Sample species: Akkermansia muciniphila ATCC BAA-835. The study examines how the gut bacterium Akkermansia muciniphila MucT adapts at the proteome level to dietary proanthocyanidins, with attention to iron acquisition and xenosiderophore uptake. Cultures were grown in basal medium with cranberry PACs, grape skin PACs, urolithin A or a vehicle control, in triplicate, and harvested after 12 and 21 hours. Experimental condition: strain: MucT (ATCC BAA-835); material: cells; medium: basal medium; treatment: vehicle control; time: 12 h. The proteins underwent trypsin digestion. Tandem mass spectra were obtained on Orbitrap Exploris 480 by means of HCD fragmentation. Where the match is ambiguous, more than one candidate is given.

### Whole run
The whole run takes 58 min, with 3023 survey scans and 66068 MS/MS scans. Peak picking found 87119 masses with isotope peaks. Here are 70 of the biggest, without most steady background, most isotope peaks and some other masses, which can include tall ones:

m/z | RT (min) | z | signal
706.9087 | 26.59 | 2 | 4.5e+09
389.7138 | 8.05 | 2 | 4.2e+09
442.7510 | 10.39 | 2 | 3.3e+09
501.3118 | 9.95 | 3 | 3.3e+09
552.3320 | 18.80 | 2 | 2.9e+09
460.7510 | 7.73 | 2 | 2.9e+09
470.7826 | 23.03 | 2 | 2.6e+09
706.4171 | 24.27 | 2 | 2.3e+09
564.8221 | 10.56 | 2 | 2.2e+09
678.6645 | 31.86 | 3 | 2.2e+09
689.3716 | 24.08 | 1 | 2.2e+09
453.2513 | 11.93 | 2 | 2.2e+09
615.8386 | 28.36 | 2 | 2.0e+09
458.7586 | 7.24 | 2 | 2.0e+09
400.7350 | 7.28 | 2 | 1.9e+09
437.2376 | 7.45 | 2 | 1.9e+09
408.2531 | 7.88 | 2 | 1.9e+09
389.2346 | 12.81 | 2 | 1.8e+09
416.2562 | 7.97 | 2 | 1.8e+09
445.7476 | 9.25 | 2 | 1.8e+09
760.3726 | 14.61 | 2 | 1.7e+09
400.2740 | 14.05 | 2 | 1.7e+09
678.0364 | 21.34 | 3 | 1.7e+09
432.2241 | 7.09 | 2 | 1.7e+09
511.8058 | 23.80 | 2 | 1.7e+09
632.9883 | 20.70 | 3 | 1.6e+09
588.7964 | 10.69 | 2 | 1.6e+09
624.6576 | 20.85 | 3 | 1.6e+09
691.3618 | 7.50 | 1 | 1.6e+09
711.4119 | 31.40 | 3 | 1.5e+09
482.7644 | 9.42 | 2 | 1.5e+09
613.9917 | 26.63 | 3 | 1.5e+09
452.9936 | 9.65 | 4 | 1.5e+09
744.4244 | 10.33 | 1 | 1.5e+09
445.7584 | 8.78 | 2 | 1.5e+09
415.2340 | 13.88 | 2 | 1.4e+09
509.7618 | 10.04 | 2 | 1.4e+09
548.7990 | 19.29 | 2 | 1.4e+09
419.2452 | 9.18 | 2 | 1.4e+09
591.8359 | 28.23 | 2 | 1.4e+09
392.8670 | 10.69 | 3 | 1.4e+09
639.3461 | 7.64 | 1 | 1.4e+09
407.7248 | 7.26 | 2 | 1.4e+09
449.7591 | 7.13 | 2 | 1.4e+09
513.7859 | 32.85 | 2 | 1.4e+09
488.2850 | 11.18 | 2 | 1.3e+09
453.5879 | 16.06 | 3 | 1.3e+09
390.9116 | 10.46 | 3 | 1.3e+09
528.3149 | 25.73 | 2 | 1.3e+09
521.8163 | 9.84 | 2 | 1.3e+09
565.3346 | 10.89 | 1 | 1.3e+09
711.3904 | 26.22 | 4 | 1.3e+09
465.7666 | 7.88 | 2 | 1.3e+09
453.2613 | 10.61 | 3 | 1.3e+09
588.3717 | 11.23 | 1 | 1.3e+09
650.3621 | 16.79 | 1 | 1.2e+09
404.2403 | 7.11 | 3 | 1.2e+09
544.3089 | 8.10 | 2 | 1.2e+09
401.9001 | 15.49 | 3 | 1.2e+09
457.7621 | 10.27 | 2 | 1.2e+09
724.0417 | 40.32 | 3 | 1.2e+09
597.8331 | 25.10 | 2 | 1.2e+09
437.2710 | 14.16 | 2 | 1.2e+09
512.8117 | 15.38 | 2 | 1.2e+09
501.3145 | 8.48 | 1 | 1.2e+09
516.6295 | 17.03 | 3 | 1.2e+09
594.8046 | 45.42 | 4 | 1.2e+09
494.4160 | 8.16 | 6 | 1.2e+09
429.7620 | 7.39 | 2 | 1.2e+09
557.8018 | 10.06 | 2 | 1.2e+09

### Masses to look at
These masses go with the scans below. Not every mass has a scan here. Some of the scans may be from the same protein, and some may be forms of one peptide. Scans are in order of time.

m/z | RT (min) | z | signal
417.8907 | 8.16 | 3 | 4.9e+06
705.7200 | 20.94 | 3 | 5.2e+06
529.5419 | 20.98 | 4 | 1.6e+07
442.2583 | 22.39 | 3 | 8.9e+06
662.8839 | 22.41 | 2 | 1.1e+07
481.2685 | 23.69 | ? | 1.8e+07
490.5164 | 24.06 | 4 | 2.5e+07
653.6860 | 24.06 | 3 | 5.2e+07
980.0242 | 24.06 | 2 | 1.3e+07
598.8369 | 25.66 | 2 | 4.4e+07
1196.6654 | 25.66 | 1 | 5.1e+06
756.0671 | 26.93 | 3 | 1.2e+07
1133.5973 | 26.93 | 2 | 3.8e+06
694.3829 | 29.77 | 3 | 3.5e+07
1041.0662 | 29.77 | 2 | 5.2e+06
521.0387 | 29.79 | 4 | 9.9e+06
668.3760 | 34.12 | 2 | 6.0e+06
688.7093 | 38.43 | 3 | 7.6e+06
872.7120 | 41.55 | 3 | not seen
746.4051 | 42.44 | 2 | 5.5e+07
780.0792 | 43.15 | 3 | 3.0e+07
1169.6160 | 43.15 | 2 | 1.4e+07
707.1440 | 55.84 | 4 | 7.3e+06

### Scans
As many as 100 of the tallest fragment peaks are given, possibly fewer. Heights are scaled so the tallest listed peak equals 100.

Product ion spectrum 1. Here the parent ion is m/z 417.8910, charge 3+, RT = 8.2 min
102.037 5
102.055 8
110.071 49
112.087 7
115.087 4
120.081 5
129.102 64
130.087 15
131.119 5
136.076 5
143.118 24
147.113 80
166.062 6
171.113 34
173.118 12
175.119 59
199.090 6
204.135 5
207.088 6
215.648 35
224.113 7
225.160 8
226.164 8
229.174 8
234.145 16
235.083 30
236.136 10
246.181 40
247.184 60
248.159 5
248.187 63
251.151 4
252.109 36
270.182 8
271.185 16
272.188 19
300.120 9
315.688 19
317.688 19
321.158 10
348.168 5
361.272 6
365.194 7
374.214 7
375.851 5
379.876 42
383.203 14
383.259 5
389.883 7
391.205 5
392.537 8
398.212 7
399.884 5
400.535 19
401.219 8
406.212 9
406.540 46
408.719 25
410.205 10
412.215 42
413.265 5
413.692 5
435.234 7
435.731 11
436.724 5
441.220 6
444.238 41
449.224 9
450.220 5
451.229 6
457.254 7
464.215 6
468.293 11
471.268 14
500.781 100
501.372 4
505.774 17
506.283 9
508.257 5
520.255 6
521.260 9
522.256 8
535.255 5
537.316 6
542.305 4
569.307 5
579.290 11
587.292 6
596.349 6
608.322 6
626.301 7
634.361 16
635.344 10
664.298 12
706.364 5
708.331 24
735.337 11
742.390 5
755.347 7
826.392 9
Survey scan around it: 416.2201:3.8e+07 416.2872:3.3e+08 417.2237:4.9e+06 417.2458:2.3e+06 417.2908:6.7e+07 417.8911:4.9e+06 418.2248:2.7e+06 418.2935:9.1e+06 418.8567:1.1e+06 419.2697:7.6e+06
Top hit: NHLQEAEVRR, probability 99%
From: mannose-1-phosphate guanylyltransferase (Amuc_1192, B2URD2)
Marked peaks:
| m/z | ion |
|---|---|
| 500.781 | y8++ |
| 175.119 | y1 |
| 110.071 | H immonium |
| 379.876 | y9+++ |
| 412.215 | parent-NH3+++ |
| 444.238 | y7++ |
| 252.109 | b2 |
| 215.648 | y3++ |
| 235.083 | b2-NH3 |
| 315.688 | y5++ |
| 102.055 | E immonium |
| 435.234 | y7-H2O++ |
| 224.113 | a2 |
| 112.087 | R-NH3 immonium |
| 365.194 | b3 |
| 569.307 | y9++ |
| 413.265 | y3-NH3 |
| 742.390 | y6-NH3 |
| 348.168 | b3-NH3 |
| 542.305 | y4-NH3 |

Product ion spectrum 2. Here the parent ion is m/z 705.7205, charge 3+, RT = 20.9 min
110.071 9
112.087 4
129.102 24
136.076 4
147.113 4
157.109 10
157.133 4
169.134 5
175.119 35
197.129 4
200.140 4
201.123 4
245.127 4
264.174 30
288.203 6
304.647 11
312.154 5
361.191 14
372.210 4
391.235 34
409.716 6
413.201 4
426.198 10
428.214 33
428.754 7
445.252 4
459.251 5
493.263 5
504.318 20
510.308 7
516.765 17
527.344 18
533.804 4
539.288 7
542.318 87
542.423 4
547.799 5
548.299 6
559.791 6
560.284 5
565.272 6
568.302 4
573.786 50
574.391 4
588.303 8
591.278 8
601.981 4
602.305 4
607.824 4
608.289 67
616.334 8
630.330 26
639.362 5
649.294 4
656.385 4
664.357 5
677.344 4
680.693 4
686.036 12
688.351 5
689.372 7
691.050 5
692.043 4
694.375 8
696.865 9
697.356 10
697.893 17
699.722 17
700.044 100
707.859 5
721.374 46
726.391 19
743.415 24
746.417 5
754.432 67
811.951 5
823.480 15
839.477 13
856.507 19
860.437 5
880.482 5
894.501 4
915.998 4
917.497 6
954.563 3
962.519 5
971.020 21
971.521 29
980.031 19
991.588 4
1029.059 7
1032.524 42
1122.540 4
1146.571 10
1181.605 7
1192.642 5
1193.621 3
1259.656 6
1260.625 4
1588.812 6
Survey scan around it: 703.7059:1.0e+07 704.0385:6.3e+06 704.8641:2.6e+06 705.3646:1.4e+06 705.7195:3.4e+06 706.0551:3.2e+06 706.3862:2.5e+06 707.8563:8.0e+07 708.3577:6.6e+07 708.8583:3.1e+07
Top hit: RQAHDIPVDNIISEPVRR, probability 99%
From: mannose-1-phosphate guanylyltransferase (Amuc_1192, B2URD2)
Marked peaks:
| m/z | ion |
|---|---|
| 700.044 | parent-NH3+++ |
| 542.318 | y9++ |
| 754.432 | y13++ |
| 608.289 | b5 |
| 573.786 | b10++ |
| 721.374 | b6 |
| 1032.524 | b9 |
| 175.119 | y1 |
| 264.174 | y4++ |
| 971.521 | y17-NH3++ |
| 630.330 | b11++ |
| 743.415 | y6 |
| 971.020 | b17++ |
| 980.031 | y17++ |
| 726.391 | y6-NH3 |
| 856.507 | y7 |
| 527.344 | y4 |
| 516.765 | b9++ |
| 697.893 | y12++ |
| 699.722 | parent-H2O+++ |
| 361.191 | b6++ |
| 839.477 | y7-NH3 |
| 304.647 | b5++ |
| 1146.571 | b10 |
| 426.198 | internal PVDN |
| 157.109 | y1-H2O |
| 110.071 | H immonium |
| 428.754 | y7++ |
| 689.372 | y12-NH3++ |
| 565.272 | b10-NH3++ |
| 409.716 | b7++ |
| 1588.812 | b14 |
| 917.497 | b8 |
| 1259.656 | b11 |
| 312.154 | internal PVD |
| 459.251 | b8++ |
| 169.134 | internal PV-CO |
| 880.482 | y15++ |
| 639.362 | y5-NH3 |
| 493.263 | b4 |
| 811.951 | y14++ |
| 413.201 | internal SEPV |
| 112.087 | R-NH3 immonium |
| 201.123 | internal IS |
| 915.998 | y16++ |
| 197.129 | internal PV |
| 533.804 | y9-NH3++ |
| 656.385 | y5 |
| 372.210 | y6++ |

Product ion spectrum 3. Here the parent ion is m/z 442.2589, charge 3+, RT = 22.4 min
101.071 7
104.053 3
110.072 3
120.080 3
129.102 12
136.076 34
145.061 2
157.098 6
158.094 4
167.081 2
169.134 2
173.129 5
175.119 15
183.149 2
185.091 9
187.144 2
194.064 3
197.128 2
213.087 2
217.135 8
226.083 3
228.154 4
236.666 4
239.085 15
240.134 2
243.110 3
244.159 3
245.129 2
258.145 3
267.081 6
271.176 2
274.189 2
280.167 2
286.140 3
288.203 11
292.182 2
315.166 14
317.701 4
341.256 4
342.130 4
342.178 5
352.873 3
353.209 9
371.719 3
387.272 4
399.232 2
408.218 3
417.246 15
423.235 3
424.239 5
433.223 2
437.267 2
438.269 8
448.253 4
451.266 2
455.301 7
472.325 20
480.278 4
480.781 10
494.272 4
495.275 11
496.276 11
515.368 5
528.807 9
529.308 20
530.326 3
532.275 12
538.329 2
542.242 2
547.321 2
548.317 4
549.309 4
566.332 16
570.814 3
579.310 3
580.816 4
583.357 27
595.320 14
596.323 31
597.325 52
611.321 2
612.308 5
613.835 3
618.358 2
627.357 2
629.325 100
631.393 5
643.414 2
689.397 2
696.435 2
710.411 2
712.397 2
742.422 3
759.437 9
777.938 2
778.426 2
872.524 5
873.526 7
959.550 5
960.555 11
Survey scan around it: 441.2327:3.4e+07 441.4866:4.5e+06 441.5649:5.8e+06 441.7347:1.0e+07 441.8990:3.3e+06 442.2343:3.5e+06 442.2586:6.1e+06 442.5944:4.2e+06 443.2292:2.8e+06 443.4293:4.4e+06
Top hit: KIVNQLPDELR, probability 99%
From: mannose-1-phosphate guanylyltransferase (Amuc_1192, B2URD2)
Marked peaks:
| m/z | ion |
|---|---|
| 629.325 | y5 |
| 583.357 | b5 |
| 566.332 | b5-NH3 |
| 417.246 | y3 |
| 175.119 | y1 |
| 315.166 | y5++ |
| 532.275 | y4 |
| 288.203 | y2 |
| 438.269 | b4-NH3 |
| 101.071 | Q immonium |
| 455.301 | b4 |
| 342.178 | internal VNQ |
| 612.308 | y5-NH3 |
| 342.130 | internal PDE |
| 158.094 | y1-NH3 |
| 341.256 | b3 |
| 228.154 | b4++ |
| 742.422 | y6 |
| 399.232 | y3-H2O |
| 611.321 | y5-H2O |
| 271.176 | y2-NH3 |
| 696.435 | b6 |
| 292.182 | b5++ |
Looks chimeric with: DGITATFR (2+, m/z 440.73): b3 286.140, y3 423.235, y4 494.272, y5 595.320

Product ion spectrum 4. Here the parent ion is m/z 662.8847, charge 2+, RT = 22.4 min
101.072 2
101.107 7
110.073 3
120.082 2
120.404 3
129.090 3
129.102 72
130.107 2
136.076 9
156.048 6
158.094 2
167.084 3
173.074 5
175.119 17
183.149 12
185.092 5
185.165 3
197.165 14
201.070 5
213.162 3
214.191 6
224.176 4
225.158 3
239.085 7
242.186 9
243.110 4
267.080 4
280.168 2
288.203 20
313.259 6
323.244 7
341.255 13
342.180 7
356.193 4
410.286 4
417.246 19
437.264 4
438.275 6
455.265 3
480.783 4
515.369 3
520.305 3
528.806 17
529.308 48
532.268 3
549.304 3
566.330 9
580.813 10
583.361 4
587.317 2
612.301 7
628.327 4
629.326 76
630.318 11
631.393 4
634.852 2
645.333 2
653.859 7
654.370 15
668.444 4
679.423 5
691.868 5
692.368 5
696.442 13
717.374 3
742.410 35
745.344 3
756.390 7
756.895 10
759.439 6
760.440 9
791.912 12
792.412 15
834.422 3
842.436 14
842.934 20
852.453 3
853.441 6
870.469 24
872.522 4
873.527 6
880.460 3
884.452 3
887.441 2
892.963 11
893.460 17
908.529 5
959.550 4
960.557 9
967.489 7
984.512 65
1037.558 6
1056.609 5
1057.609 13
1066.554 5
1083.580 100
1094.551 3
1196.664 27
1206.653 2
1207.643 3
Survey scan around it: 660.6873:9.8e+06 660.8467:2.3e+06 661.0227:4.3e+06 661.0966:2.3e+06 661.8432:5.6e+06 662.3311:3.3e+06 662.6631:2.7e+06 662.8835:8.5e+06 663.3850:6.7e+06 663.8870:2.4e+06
Same neutral mass as scan 3, in a different charge state and at about the same time. The peaks in common include that scan's b5, b6, y1, y2, y3, y4, y5 and y6.
Top hit: KIVNQLPDELR, probability 99%
From: mannose-1-phosphate guanylyltransferase (Amuc_1192, B2URD2)
Marked peaks:
| m/z | ion |
|---|---|
| 1083.580 | y9 |
| 629.326 | y5 |
| 984.512 | y8 |
| 742.410 | y6 |
| 1196.664 | y10 |
| 870.469 | y7 |
| 288.203 | y2 |
| 417.246 | y3 |
| 175.119 | y1 |
| 654.370 | parent-NH3++ |
| 341.255 | b3 |
| 696.442 | b6 |
| 242.186 | b2 |
| 566.330 | b5-NH3 |
| 323.244 | b3-H2O |
| 967.489 | y8-NH3 |
| 342.180 | internal VNQ |
| 612.301 | y5-NH3 |
| 101.107 | a1 |
| 438.275 | b4-NH3 |
| 853.441 | y7-NH3 |
| 214.191 | a2 |
| 313.259 | a3 |
| 1037.558 | b9 |
| 908.529 | b8 |
| 1066.554 | y9-NH3 |
| 224.176 | b2-H2O |
| 668.444 | a6 |
| 583.361 | b5 |
| 243.110 | internal NQ |
| 356.193 | internal NQL |
| 455.265 | internal IVNQ |
| 185.165 | internal IV-CO |
| 532.268 | y4 |
| 225.158 | b2-NH3 |
| 852.453 | y7-H2O |
| 213.162 | internal IV |
| 101.072 | Q immonium |
| 158.094 | y1-NH3 |

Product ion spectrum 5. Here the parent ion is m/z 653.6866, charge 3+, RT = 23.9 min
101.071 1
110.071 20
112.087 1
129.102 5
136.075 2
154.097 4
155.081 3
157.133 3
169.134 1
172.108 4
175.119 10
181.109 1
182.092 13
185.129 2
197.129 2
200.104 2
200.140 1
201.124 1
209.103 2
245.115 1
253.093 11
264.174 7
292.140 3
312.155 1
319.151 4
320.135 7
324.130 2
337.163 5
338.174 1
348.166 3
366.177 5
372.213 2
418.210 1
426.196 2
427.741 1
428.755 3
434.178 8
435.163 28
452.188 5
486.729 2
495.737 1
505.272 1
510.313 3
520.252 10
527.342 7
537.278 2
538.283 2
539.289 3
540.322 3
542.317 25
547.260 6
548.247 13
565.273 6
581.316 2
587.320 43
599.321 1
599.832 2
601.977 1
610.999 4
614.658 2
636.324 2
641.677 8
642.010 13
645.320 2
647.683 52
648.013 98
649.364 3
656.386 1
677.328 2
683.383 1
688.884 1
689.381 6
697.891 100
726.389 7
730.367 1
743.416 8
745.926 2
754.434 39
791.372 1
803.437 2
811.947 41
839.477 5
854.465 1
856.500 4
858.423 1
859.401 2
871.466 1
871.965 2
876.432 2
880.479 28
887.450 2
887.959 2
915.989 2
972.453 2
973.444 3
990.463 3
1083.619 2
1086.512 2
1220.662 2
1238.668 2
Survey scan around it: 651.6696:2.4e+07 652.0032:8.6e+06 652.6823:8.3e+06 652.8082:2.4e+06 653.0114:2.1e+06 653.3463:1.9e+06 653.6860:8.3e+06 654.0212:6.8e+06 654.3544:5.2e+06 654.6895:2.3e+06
Compared with scan 2, this peptide measures about 156.10 Da lighter. Shared peaks include scan 2's y7, y7++, y9++, y12++, y13++, y14++, y15++ and y16++. Moved by the same mass, divided by the ion's charge: scan 2's b4 to 337.163 (b3 here), b5 to 452.188 (b4 here), b6 to 565.273 (b5 here), b10 to 990.463 (b9 here), b10++ to 495.737 (b9++ here).
Top hit: QAHDIPVDNIISEPVRR, probability 99%
From: mannose-1-phosphate guanylyltransferase (Amuc_1192, B2URD2)
Marked peaks:
| m/z | ion |
|---|---|
| 697.891 | y12++ |
| 648.013 | parent-NH3+++ |
| 647.683 | parent-H2O+++ |
| 587.320 | y15+++ |
| 811.947 | y14++ |
| 754.434 | y13++ |
| 435.163 | b4-NH3 |
| 880.479 | y15++ |
| 542.317 | y9++ |
| 110.071 | H immonium |
| 182.092 | b2-H2O |
| 548.247 | b5-NH3 |
| 253.093 | internal HD |
| 175.119 | y1 |
| 434.178 | b4-H2O |
| 743.416 | y6 |
| 726.389 | y6-NH3 |
| 527.342 | y4 |
| 320.135 | b3-NH3 |
| 264.174 | y4++ |
| 689.381 | y12-NH3++ |
| 547.260 | b5-H2O |
| 565.273 | b5 |
| 366.177 | internal HDI |
| 337.163 | b3 |
| 839.477 | y7-NH3 |
| 452.188 | b4 |
| 610.999 | y16+++ |
| 319.151 | b3-H2O |
| 172.108 | a2 |
| 856.500 | y7 |
| 973.444 | b9-NH3 |
| 990.463 | b9 |
| 510.313 | y4-NH3 |
| 428.755 | y7++ |
| 649.364 | y11++ |
| 803.437 | y14-NH3++ |
| 209.103 | internal AH |
| 200.104 | b2 |
| 599.832 | y10++ |
| 745.926 | y13-NH3++ |
| 1083.619 | y9 |
| 972.453 | b9-H2O |
| 486.729 | b9-H2O++ |
| 324.130 | internal AHD |
| 372.213 | y6++ |
| 871.965 | y15-NH3++ |
| 859.401 | b8-NH3 |
| 426.196 | internal PVDN |
| 1086.512 | b10-NH3 |
| 915.989 | y16++ |
| 197.129 | internal PV |
| 537.278 | a5 |
| 871.466 | y15-H2O++ |
| 312.155 | internal PVD |
| 112.087 | R-NH3 immonium |
| 201.124 | internal IS |
| 101.071 | a1 |
| 495.737 | b9++ |
| 169.134 | internal PV-CO |
| 656.386 | y5 |
| 688.884 | y12-H2O++ |
| 181.109 | internal AH-CO |

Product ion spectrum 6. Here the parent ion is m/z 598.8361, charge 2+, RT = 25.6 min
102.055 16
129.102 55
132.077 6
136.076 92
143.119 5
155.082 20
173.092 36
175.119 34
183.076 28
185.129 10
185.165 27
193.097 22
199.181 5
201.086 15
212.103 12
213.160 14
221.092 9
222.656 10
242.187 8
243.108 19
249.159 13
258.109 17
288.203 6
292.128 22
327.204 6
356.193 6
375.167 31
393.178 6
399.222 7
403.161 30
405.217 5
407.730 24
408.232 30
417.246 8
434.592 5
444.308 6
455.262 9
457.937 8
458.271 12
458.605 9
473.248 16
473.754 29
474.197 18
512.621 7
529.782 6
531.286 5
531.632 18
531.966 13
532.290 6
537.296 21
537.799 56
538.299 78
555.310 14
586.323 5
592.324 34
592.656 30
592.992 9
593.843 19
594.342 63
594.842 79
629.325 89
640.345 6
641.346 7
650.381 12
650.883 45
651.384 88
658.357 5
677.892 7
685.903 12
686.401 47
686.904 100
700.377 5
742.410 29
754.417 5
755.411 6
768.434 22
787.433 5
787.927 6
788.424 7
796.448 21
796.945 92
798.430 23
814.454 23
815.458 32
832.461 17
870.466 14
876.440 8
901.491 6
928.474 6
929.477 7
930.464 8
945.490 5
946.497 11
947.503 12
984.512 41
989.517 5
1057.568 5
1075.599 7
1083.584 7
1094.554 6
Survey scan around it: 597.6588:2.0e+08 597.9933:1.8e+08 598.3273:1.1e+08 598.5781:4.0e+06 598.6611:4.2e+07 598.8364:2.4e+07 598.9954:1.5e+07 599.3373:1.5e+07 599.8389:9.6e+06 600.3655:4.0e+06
Against scan 4, this peptide measures about 128.10 Da lighter. Shared peaks include scan 4's y1, y2, y3, y5, y6, y7, y8 and y9. Moved by the same mass: that scan's b3 to 213.160 (b2 here), b5 to 455.262 (b4 here).
Top hit: IVNQLPDELR, probability 90%
From: mannose-1-phosphate guanylyltransferase (Amuc_1192, B2URD2)
Marked peaks:
| m/z | ion |
|---|---|
| 629.325 | y5 |
| 984.512 | y8 |
| 175.119 | y1 |
| 742.410 | y6 |
| 185.165 | a2 |
| 102.055 | E immonium |
| 870.466 | y7 |
| 213.160 | b2 |
| 455.262 | b4 |
| 417.246 | y3 |
| 1083.584 | y9 |
| 327.204 | b3 |
| 288.203 | y2 |
Looks chimeric with: EAGYALIKMPSGEIRR (3+, m/z 597.66): b2 201.086, b3 258.109, y3 444.308, y7 814.454, y8 945.490

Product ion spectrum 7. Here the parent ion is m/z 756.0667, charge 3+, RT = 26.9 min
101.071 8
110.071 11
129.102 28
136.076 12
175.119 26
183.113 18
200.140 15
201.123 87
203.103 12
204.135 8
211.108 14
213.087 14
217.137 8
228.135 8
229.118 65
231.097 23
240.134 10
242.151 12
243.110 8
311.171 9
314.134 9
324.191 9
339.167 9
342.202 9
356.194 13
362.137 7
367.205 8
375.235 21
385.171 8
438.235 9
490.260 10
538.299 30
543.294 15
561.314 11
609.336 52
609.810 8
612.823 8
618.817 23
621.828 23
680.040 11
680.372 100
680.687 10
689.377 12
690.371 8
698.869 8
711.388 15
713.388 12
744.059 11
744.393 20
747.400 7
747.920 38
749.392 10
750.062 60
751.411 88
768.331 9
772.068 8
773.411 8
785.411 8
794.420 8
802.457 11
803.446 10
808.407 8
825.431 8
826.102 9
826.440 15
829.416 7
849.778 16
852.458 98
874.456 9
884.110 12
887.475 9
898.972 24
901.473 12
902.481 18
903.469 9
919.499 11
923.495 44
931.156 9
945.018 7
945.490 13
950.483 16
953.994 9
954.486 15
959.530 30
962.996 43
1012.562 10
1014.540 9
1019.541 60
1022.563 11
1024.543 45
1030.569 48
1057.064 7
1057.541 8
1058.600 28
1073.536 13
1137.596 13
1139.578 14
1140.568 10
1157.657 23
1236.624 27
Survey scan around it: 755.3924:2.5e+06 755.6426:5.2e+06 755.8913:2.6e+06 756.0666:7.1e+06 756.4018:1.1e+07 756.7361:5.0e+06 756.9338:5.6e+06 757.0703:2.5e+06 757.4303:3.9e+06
Top hit: EVIQFREKPDTATAAAYLSR, probability 99%
From: mannose-1-phosphate guanylyltransferase (Amuc_1192, B2URD2)
Marked peaks:
| m/z | ion |
|---|---|
| 680.372 | y6 |
| 852.458 | y8 |
| 751.411 | y7 |
| 201.123 | a2 |
| 229.118 | b2 |
| 1019.541 | y18++ |
| 750.062 | parent-H2O+++ |
| 609.336 | y5 |
| 1030.569 | b8 |
| 1024.543 | y10 |
| 923.495 | y9 |
| 962.996 | y17++ |
| 538.299 | y4 |
| 1236.624 | y12 |
| 175.119 | y1 |
| 898.972 | y16++ |
| 621.828 | b10++ |
| 618.817 | y12++ |
| 375.235 | y3 |
| 902.481 | b7 |
| 954.486 | y17-NH3++ |
| 211.108 | b2-H2O |
| 1139.578 | y11 |
| 213.087 | internal PD |
| 242.151 | internal IQ |
| 136.076 | Y immonium |
| 561.314 | internal FREK |
| 749.392 | b13-H2O++ |
| 1012.562 | b8-H2O |
| 342.202 | b3 |
| 953.994 | y17-H2O++ |
| 324.191 | b3-H2O |
| 314.134 | internal PDT |
| 609.810 | y12-H2O++ |
| 825.431 | y15++ |
| 367.205 | y7-H2O++ |
| 612.823 | b10-H2O++ |
| 385.171 | internal PDTA |
| 101.071 | Q immonium |
| 698.869 | b12-H2O++ |

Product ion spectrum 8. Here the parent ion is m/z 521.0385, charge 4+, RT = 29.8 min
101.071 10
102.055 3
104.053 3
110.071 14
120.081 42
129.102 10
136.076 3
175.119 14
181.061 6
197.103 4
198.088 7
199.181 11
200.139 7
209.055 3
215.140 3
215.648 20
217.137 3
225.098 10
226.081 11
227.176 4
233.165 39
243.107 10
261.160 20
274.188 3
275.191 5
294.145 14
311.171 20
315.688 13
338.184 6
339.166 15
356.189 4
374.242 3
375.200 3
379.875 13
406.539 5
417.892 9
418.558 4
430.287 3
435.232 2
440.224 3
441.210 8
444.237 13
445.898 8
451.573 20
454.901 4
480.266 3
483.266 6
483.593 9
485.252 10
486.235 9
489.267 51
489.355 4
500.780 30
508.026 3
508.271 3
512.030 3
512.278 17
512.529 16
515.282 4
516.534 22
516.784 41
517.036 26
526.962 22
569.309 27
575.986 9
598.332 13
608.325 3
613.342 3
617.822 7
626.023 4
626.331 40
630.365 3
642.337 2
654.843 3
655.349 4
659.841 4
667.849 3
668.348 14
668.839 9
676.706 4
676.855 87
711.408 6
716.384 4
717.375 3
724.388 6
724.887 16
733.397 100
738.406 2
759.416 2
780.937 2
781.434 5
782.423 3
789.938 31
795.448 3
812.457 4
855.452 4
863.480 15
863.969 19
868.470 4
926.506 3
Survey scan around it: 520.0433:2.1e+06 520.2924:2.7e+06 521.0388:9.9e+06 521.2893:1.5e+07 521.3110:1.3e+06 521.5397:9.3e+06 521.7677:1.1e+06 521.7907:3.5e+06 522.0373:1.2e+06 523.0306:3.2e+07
Compared with scan 1, this peptide measures about 829.47 Da heavier. The peaks in common include that scan's y1, y3++, y5++, y7++, y8++, y9++ and y9+++.
Top hit: QNIFILTNHLQEAEVRR, probability 99%
From: mannose-1-phosphate guanylyltransferase (Amuc_1192, B2URD2)
Marked peaks:
| m/z | ion |
|---|---|
| 733.397 | y12++ |
| 676.855 | y11++ |
| 489.267 | y12+++ |
| 120.081 | F immonium |
| 516.784 | parent-NH3++++ |
| 626.331 | y10++ |
| 233.165 | internal IF-CO |
| 789.938 | y13++ |
| 500.780 | y8++ |
| 569.309 | y9++ |
| 517.036 | parent-NH3++++ isotope |
| 516.534 | parent-H2O++++ |
| 526.962 | y13+++ |
| 451.573 | y11+++ |
| 215.648 | y3++ |
| 261.160 | internal IF |
| 724.887 | y12-NH3++ |
| 863.480 | y14++ |
| 339.166 | b3-NH3 |
| 668.348 | y11-NH3++ |
| 175.119 | y1 |
| 110.071 | H immonium |
| 598.332 | b5-H2O |
| 444.237 | y7++ |
| 379.875 | y9+++ |
| 315.688 | y5++ |
| 226.081 | b2-NH3 |
| 199.181 | internal IL-CO |
| 243.107 | b2 |
| 101.071 | a1 |
| 485.252 | b4-H2O |
| 225.098 | b2-H2O |
| 417.892 | y10+++ |
| 486.235 | b4-NH3 |
| 575.986 | y14+++ |
| 617.822 | y10-NH3++ |
| 338.184 | b3-H2O |
| 724.388 | y12-H2O++ |
| 781.434 | y13-H2O++ isotope |
| 227.176 | internal IL |
| 356.189 | b3 |
| 630.365 | y5 |
| 717.375 | b12-H2O++ |
| 667.849 | y11-H2O++ |
| 375.200 | internal NIF |
| 215.140 | internal LT |
| 926.506 | b8-H2O |
| 102.055 | E immonium |
| 374.242 | internal IFI |
| 430.287 | y3 |
| 613.342 | y5-NH3 |
| 780.937 | y13-H2O++ |
| 435.232 | y7-H2O++ |
| 759.416 | y6 |

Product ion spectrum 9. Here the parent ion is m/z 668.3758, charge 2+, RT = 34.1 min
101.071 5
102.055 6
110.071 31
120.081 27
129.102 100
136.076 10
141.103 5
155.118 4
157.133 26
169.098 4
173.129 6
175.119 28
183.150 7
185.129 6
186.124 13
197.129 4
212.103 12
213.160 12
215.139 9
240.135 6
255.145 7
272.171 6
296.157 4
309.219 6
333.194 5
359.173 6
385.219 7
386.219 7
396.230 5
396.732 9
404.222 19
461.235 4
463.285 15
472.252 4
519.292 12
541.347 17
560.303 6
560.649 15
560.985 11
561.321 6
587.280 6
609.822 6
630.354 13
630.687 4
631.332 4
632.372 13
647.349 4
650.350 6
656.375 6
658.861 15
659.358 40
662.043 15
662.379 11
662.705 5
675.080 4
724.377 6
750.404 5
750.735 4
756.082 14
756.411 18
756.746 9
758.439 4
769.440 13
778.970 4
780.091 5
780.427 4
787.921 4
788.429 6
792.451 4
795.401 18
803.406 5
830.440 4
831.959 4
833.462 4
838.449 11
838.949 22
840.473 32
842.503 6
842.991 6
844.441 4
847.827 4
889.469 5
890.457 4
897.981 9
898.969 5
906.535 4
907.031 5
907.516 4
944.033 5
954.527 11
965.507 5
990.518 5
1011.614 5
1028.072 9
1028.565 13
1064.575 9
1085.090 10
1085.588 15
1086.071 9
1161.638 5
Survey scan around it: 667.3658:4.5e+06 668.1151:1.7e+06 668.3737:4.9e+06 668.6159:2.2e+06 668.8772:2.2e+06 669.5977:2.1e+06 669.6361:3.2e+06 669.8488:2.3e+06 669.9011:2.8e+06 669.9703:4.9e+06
Top hit: (pyro)-QAIDRLDGLVPR, probability 99%
From: mannose-1-phosphate guanylyltransferase (Amuc_1192, B2URD2)
Marked peaks:
| m/z | ion |
|---|---|
| 175.119 | y1 |
| 795.401 | b7 |
| 541.347 | y5 |
| 463.285 | y8++ |
| 1064.575 | b10 |
| 255.145 | y2-NH3 |
| 272.171 | y2 |
| 656.375 | y6 |
| 101.071 | Q immonium |
| 965.507 | b9 |
| 1161.638 | b11 |
| 296.157 | b3 |

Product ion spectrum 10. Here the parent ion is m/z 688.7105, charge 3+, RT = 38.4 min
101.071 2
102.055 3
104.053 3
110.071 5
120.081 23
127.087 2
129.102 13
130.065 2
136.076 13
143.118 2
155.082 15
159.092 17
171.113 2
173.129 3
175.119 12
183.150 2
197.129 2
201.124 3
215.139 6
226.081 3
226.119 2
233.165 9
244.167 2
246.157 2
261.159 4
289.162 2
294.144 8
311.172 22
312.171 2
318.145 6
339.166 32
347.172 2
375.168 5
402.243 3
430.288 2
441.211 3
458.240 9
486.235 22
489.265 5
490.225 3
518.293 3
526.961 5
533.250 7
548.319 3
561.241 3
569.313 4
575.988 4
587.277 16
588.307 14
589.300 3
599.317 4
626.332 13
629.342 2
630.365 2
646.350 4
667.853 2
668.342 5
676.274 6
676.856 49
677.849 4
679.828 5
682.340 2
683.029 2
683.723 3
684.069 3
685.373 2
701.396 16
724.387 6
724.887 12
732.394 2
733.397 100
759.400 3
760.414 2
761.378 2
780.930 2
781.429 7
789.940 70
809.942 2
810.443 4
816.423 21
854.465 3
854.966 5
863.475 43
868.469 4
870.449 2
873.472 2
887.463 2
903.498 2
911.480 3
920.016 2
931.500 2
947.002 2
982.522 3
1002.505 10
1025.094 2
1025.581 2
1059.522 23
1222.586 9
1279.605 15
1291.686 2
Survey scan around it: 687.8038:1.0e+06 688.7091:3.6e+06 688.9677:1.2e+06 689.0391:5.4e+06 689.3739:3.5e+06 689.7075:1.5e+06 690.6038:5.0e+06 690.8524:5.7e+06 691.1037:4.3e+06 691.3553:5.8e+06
Against scan 8, the neutral mass is about 17.02 Da lighter. Recurring here: scan 8's y5, y9++, y10++, y11++, y12++, y13++, y14++ and y14+++. Moved by the same mass: that scan's b3 to 339.166.
Top hit: (pyro)-QNIFILTNHLQEAEVRR, probability 90%
From: mannose-1-phosphate guanylyltransferase (Amuc_1192, B2URD2)
Marked peaks:
| m/z | ion |
|---|---|
| 733.397 | y12++ |
| 789.940 | y13++ |
| 676.856 | y11++ |
| 863.475 | y14++ |
| 339.166 | b3 |
| 120.081 | F immonium |
| 486.235 | b4 |
| 311.172 | a3 |
| 626.332 | y10++ |
| 724.887 | y12-NH3++ |
| 175.119 | y1 |
| 233.165 | internal IF-CO |
| 458.240 | a4 |
| 781.429 | y13-NH3++ |
| 215.139 | internal LT |
| 724.387 | y12-H2O++ |
| 668.342 | y11-NH3++ |
| 854.966 | y14-NH3++ |
| 110.071 | H immonium |
| 599.317 | b5 |
| 261.159 | internal IF |
| 569.313 | y9++ |
| 575.988 | y14+++ |
| 102.055 | E immonium |
| 226.081 | b2 |
| 854.465 | y14-H2O++ |
| 430.288 | y3 |
| 870.449 | y7-NH3 |
| 920.016 | y15++ |
| 780.930 | y13-H2O++ |
| 630.365 | y5 |
| 101.071 | Q immonium |
| 197.129 | internal LT-H2O |
| 667.853 | y11-H2O++ |
| 683.029 | parent-NH3+++ |
| 887.463 | y7 |

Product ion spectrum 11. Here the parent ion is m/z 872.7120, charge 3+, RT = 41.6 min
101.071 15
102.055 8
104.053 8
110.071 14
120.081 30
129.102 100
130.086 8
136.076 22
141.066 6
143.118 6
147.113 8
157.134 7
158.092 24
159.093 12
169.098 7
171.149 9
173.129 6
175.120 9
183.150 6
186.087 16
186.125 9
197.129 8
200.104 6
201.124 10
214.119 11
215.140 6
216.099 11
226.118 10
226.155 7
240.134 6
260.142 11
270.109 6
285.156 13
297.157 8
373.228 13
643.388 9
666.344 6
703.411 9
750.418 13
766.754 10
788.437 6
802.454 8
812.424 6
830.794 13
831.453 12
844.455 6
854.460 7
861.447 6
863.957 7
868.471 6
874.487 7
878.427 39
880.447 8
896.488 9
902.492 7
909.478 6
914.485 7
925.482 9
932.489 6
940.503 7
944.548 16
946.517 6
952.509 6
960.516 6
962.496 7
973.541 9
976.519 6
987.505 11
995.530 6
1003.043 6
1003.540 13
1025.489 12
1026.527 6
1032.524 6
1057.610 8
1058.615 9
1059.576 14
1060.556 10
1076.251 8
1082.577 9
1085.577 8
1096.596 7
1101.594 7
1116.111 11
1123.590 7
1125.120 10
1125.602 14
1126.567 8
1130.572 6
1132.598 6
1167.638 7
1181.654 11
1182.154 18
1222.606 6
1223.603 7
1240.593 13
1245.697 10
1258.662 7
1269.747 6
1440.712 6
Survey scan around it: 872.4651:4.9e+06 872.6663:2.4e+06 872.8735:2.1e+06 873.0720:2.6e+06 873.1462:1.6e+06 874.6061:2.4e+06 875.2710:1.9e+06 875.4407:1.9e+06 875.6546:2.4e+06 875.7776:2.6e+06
Top hit: unknown

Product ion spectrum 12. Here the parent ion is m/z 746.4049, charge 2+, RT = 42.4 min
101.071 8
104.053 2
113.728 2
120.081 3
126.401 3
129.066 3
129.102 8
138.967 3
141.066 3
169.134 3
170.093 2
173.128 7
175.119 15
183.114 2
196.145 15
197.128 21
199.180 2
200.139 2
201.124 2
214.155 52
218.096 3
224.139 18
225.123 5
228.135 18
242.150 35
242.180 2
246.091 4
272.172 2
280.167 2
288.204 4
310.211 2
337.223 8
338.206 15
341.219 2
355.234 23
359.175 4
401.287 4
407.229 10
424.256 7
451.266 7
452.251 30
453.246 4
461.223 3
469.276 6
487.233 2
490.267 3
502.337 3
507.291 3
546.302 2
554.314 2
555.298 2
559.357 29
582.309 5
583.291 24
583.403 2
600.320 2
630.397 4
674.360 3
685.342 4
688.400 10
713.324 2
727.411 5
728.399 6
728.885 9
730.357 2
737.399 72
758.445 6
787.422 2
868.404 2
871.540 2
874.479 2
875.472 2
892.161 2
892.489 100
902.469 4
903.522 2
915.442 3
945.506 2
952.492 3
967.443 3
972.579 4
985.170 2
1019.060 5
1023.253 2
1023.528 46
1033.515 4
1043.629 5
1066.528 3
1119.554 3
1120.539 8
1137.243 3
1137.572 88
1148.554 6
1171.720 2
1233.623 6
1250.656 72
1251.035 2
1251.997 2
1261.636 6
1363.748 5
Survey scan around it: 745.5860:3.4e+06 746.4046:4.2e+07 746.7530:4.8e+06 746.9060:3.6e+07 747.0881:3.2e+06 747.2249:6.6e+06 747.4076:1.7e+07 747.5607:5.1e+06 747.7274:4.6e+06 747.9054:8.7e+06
Top hit: QLLNMFGEGTLLR, probability 99%
From: mannose-1-phosphate guanylyltransferase (Amuc_1192, B2URD2)
Marked peaks:
| m/z | ion |
|---|---|
| 892.489 | y8 |
| 1137.572 | y10 |
| 1250.656 | y11 |
| 737.399 | parent-H2O++ |
| 214.155 | a2 |
| 1023.528 | y9 |
| 242.150 | b2 |
| 452.251 | b4-NH3 |
| 559.357 | y5 |
| 583.291 | b5-NH3 |
| 355.234 | b3 |
| 228.135 | internal LN |
| 224.139 | b2-H2O |
| 175.119 | y1 |
| 338.206 | b3-NH3 |
| 688.400 | y6 |
| 337.223 | b3-H2O |
| 1120.539 | y10-NH3 |
| 101.071 | a1 |
| 451.266 | b4-H2O |
| 469.276 | b4 |
| 1233.623 | y11-NH3 |
| 728.399 | y7-NH3 |
| 225.123 | b2-NH3 |
| 582.309 | b5-H2O |
| 1363.748 | y12 |
| 727.411 | y7-H2O |
| 288.204 | y2 |
| 401.287 | y3 |
| 359.175 | internal LNM |
| 246.091 | internal NM |
| 218.096 | internal NM-CO |
| 120.081 | F immonium |
| 502.337 | y4 |
| 1119.554 | y10-H2O |
| 915.442 | b8-H2O |
| 341.219 | internal LLN |
| 104.053 | M immonium |
| 200.139 | internal LN-CO |
| 730.357 | b6-NH3 |
| 600.320 | b5 |
| 874.479 | y8-H2O |
Looks chimeric with: SLGSSNHANVVKATLQALASLR (3+, m/z 746.42): b2 201.124, y6 630.397, y8 871.540, y9 972.579, b11 1066.528, y11 1171.720

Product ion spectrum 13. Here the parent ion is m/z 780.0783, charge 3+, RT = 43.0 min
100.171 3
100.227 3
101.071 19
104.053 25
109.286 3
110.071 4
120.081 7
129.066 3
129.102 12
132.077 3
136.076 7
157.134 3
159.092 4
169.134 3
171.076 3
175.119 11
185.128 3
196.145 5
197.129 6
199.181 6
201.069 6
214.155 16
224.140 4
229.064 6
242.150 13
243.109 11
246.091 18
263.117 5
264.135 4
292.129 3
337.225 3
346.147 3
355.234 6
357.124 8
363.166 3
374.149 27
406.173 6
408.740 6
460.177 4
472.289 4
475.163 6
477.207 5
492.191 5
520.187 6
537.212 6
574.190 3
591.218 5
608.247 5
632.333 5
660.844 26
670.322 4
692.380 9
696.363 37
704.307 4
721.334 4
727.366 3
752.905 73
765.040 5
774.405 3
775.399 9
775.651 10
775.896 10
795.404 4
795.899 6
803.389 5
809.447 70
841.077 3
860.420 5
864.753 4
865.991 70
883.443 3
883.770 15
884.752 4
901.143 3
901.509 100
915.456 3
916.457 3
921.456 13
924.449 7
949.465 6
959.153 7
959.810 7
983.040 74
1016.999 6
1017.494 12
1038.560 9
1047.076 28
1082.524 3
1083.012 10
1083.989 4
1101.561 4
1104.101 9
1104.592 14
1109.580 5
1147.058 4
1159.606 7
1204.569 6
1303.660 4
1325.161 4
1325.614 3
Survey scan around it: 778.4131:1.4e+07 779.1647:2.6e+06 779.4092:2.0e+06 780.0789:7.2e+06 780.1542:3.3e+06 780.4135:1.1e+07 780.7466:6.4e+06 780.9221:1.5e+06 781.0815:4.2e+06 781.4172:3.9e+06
Top hit: MNQYALILAGGSGTRFWPLSR, probability 99%
From: mannose-1-phosphate guanylyltransferase (Amuc_1192, B2URD2)
Marked peaks:
| m/z | ion |
|---|---|
| 901.509 | y17++ |
| 983.040 | y18++ |
| 752.905 | y14++ |
| 809.447 | y15++ |
| 865.991 | y16++ |
| 696.363 | y13++ |
| 1047.076 | y19++ |
| 374.149 | b3 |
| 660.844 | y12++ |
| 104.053 | M immonium |
| 101.071 | Q immonium |
| 246.091 | b2 |
| 242.150 | internal LAG |
| 175.119 | y1 |
| 243.109 | internal NQ |
| 1038.560 | y19-NH3++ |
| 357.124 | b3-NH3 |
| 136.076 | Y immonium |
| 120.081 | F immonium |
| 355.234 | internal ILAG |
| 229.064 | b2-NH3 |
| 537.212 | b4 |
| 406.173 | internal NQY |
| 520.187 | b4-NH3 |
| 477.207 | internal NQYA |
| 632.333 | y11++ |
| 608.247 | b5 |
| 591.218 | b5-NH3 |
| 721.334 | b6 |
| 472.289 | y4 |
| 704.307 | b6-NH3 |
| 264.135 | internal QY-CO |
| 159.092 | W immonium |
| 1303.660 | y12-NH3 |
| 157.134 | internal AL-CO |
| 363.166 | internal QYA |
| 774.405 | parent-NH3+++ |
| 129.066 | internal AG |
| 185.128 | internal AL |
| 292.129 | internal QY |

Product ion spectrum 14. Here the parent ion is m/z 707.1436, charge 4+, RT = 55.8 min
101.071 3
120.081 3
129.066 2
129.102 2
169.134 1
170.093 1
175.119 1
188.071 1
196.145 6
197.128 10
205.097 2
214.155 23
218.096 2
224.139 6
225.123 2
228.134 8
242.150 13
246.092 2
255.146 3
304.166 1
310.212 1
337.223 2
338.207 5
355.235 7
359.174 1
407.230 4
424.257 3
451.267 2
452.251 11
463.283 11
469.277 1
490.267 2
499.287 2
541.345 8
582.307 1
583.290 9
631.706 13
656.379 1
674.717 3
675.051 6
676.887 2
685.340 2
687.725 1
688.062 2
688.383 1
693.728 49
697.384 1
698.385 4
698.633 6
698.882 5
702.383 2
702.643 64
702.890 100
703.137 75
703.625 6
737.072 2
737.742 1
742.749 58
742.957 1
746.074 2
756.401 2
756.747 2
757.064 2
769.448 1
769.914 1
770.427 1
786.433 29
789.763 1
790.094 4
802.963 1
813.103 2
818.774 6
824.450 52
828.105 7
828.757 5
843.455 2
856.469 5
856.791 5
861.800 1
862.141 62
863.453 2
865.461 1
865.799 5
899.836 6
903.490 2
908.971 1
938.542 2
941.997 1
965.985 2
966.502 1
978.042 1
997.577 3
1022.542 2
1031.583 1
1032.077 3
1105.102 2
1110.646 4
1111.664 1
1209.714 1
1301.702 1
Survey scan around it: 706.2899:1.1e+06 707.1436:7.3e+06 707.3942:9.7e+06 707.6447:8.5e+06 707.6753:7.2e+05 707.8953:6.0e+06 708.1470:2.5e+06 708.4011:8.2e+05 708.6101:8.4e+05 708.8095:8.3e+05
Against scan 12, the neutral mass is about 1333.75 Da heavier. Shared peaks include scan 12's b2, b3, b4 and y1.
Top hit: QLLNMFGEGTLLRQAIDRLDGLVPR, probability 99%
From: mannose-1-phosphate guanylyltransferase (Amuc_1192, B2URD2)
Marked peaks:
| m/z | ion |
|---|---|
| 702.890 | parent-NH3++++ |
| 703.137 | parent-NH3++++ isotope |
| 702.643 | parent-H2O++++ |
| 862.141 | y23+++ |
| 742.749 | y20+++ |
| 824.450 | y22+++ |
| 693.728 | y19+++ |
| 786.433 | y21+++ |
| 214.155 | a2 |
| 242.150 | b2 |
| 631.706 | y17+++ |
| 463.283 | y8++ |
| 452.251 | b4-NH3 |
| 197.128 | internal VP |
| 583.290 | b5-NH3 |
| 228.134 | internal LN |
| 541.345 | y5 |
| 355.235 | b3 |
| 224.139 | b2-H2O |
| 899.836 | y24+++ |
| 675.051 | y18+++ isotope |
| 338.207 | b3-NH3 |
| 674.717 | y18+++ |
| 101.071 | a1 |
| 1032.077 | y19-NH3++ isotope |
| 255.146 | y2-NH3 |
| 120.081 | F immonium |
| 337.223 | b3-H2O |
| 205.097 | internal FG |
| 1105.102 | y20-NH3++ |
| 451.267 | b4-H2O |
| 225.123 | b2-NH3 |
| 218.096 | internal NM-CO |
| 938.542 | y17-NH3++ |
| 676.887 | y12++ |
| 246.092 | internal NM |
| 169.134 | internal VP-CO |
| 175.119 | y1 |
| 359.174 | internal LNM |
| 1031.583 | y19-NH3++ |
| 469.277 | b4 |
| 802.963 | y14-NH3++ |
| 656.379 | y6 |
| 310.212 | internal LVP |
| 582.307 | b5-H2O |
| 941.997 | b17-H2O++ |

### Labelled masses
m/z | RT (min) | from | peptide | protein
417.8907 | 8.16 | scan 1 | NHLQEAEVRR | mannose-1-phosphate guanylyltransferase (B2URD2)
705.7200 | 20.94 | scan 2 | RQAHDIPVDNIISEPVRR | mannose-1-phosphate guanylyltransferase (B2URD2)
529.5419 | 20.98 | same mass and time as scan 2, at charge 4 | RQAHDIPVDNIISEPVRR | mannose-1-phosphate guanylyltransferase (B2URD2)
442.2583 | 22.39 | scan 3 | KIVNQLPDELR | mannose-1-phosphate guanylyltransferase (B2URD2)
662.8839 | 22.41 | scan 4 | KIVNQLPDELR | mannose-1-phosphate guanylyltransferase (B2URD2)
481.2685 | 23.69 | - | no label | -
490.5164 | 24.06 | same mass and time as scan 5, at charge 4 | QAHDIPVDNIISEPVRR | mannose-1-phosphate guanylyltransferase (B2URD2)
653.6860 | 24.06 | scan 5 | QAHDIPVDNIISEPVRR | mannose-1-phosphate guanylyltransferase (B2URD2)
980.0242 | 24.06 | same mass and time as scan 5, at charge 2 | QAHDIPVDNIISEPVRR | mannose-1-phosphate guanylyltransferase (B2URD2)
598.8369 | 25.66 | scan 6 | IVNQLPDELR | mannose-1-phosphate guanylyltransferase (B2URD2)
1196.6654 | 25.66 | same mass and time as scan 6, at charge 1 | IVNQLPDELR | mannose-1-phosphate guanylyltransferase (B2URD2)
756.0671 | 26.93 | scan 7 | EVIQFREKPDTATAAAYLSR | mannose-1-phosphate guanylyltransferase (B2URD2)
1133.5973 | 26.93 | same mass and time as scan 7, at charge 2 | EVIQFREKPDTATAAAYLSR | mannose-1-phosphate guanylyltransferase (B2URD2)
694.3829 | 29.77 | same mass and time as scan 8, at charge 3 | QNIFILTNHLQEAEVRR | mannose-1-phosphate guanylyltransferase (B2URD2)
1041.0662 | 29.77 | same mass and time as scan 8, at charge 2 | QNIFILTNHLQEAEVRR | mannose-1-phosphate guanylyltransferase (B2URD2)
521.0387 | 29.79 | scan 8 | QNIFILTNHLQEAEVRR | mannose-1-phosphate guanylyltransferase (B2URD2)
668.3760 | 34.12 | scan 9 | (pyro)-QAIDRLDGLVPR | mannose-1-phosphate guanylyltransferase (B2URD2)
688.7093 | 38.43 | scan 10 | (pyro)-QNIFILTNHLQEAEVRR | mannose-1-phosphate guanylyltransferase (B2URD2)
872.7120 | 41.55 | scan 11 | no label | -
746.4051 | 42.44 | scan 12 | QLLNMFGEGTLLR | mannose-1-phosphate guanylyltransferase (B2URD2)
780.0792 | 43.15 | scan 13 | MNQYALILAGGSGTRFWPLSR | mannose-1-phosphate guanylyltransferase (B2URD2)
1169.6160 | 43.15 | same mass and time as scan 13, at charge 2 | MNQYALILAGGSGTRFWPLSR | mannose-1-phosphate guanylyltransferase (B2URD2)
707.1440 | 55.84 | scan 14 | QLLNMFGEGTLLRQAIDRLDGLVPR | mannose-1-phosphate guanylyltransferase (B2URD2)

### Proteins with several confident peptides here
- Scans 1, 2, 3, 4, 5, 6, 7, 8, 9, 10, 12, 13 and 14: 11 peptides of mannose-1-phosphate guanylyltransferase (Amuc_1192, B2URD2). These scans cover residues 1-21, 27-85, 172-191 and 342-352 of its 352 residues.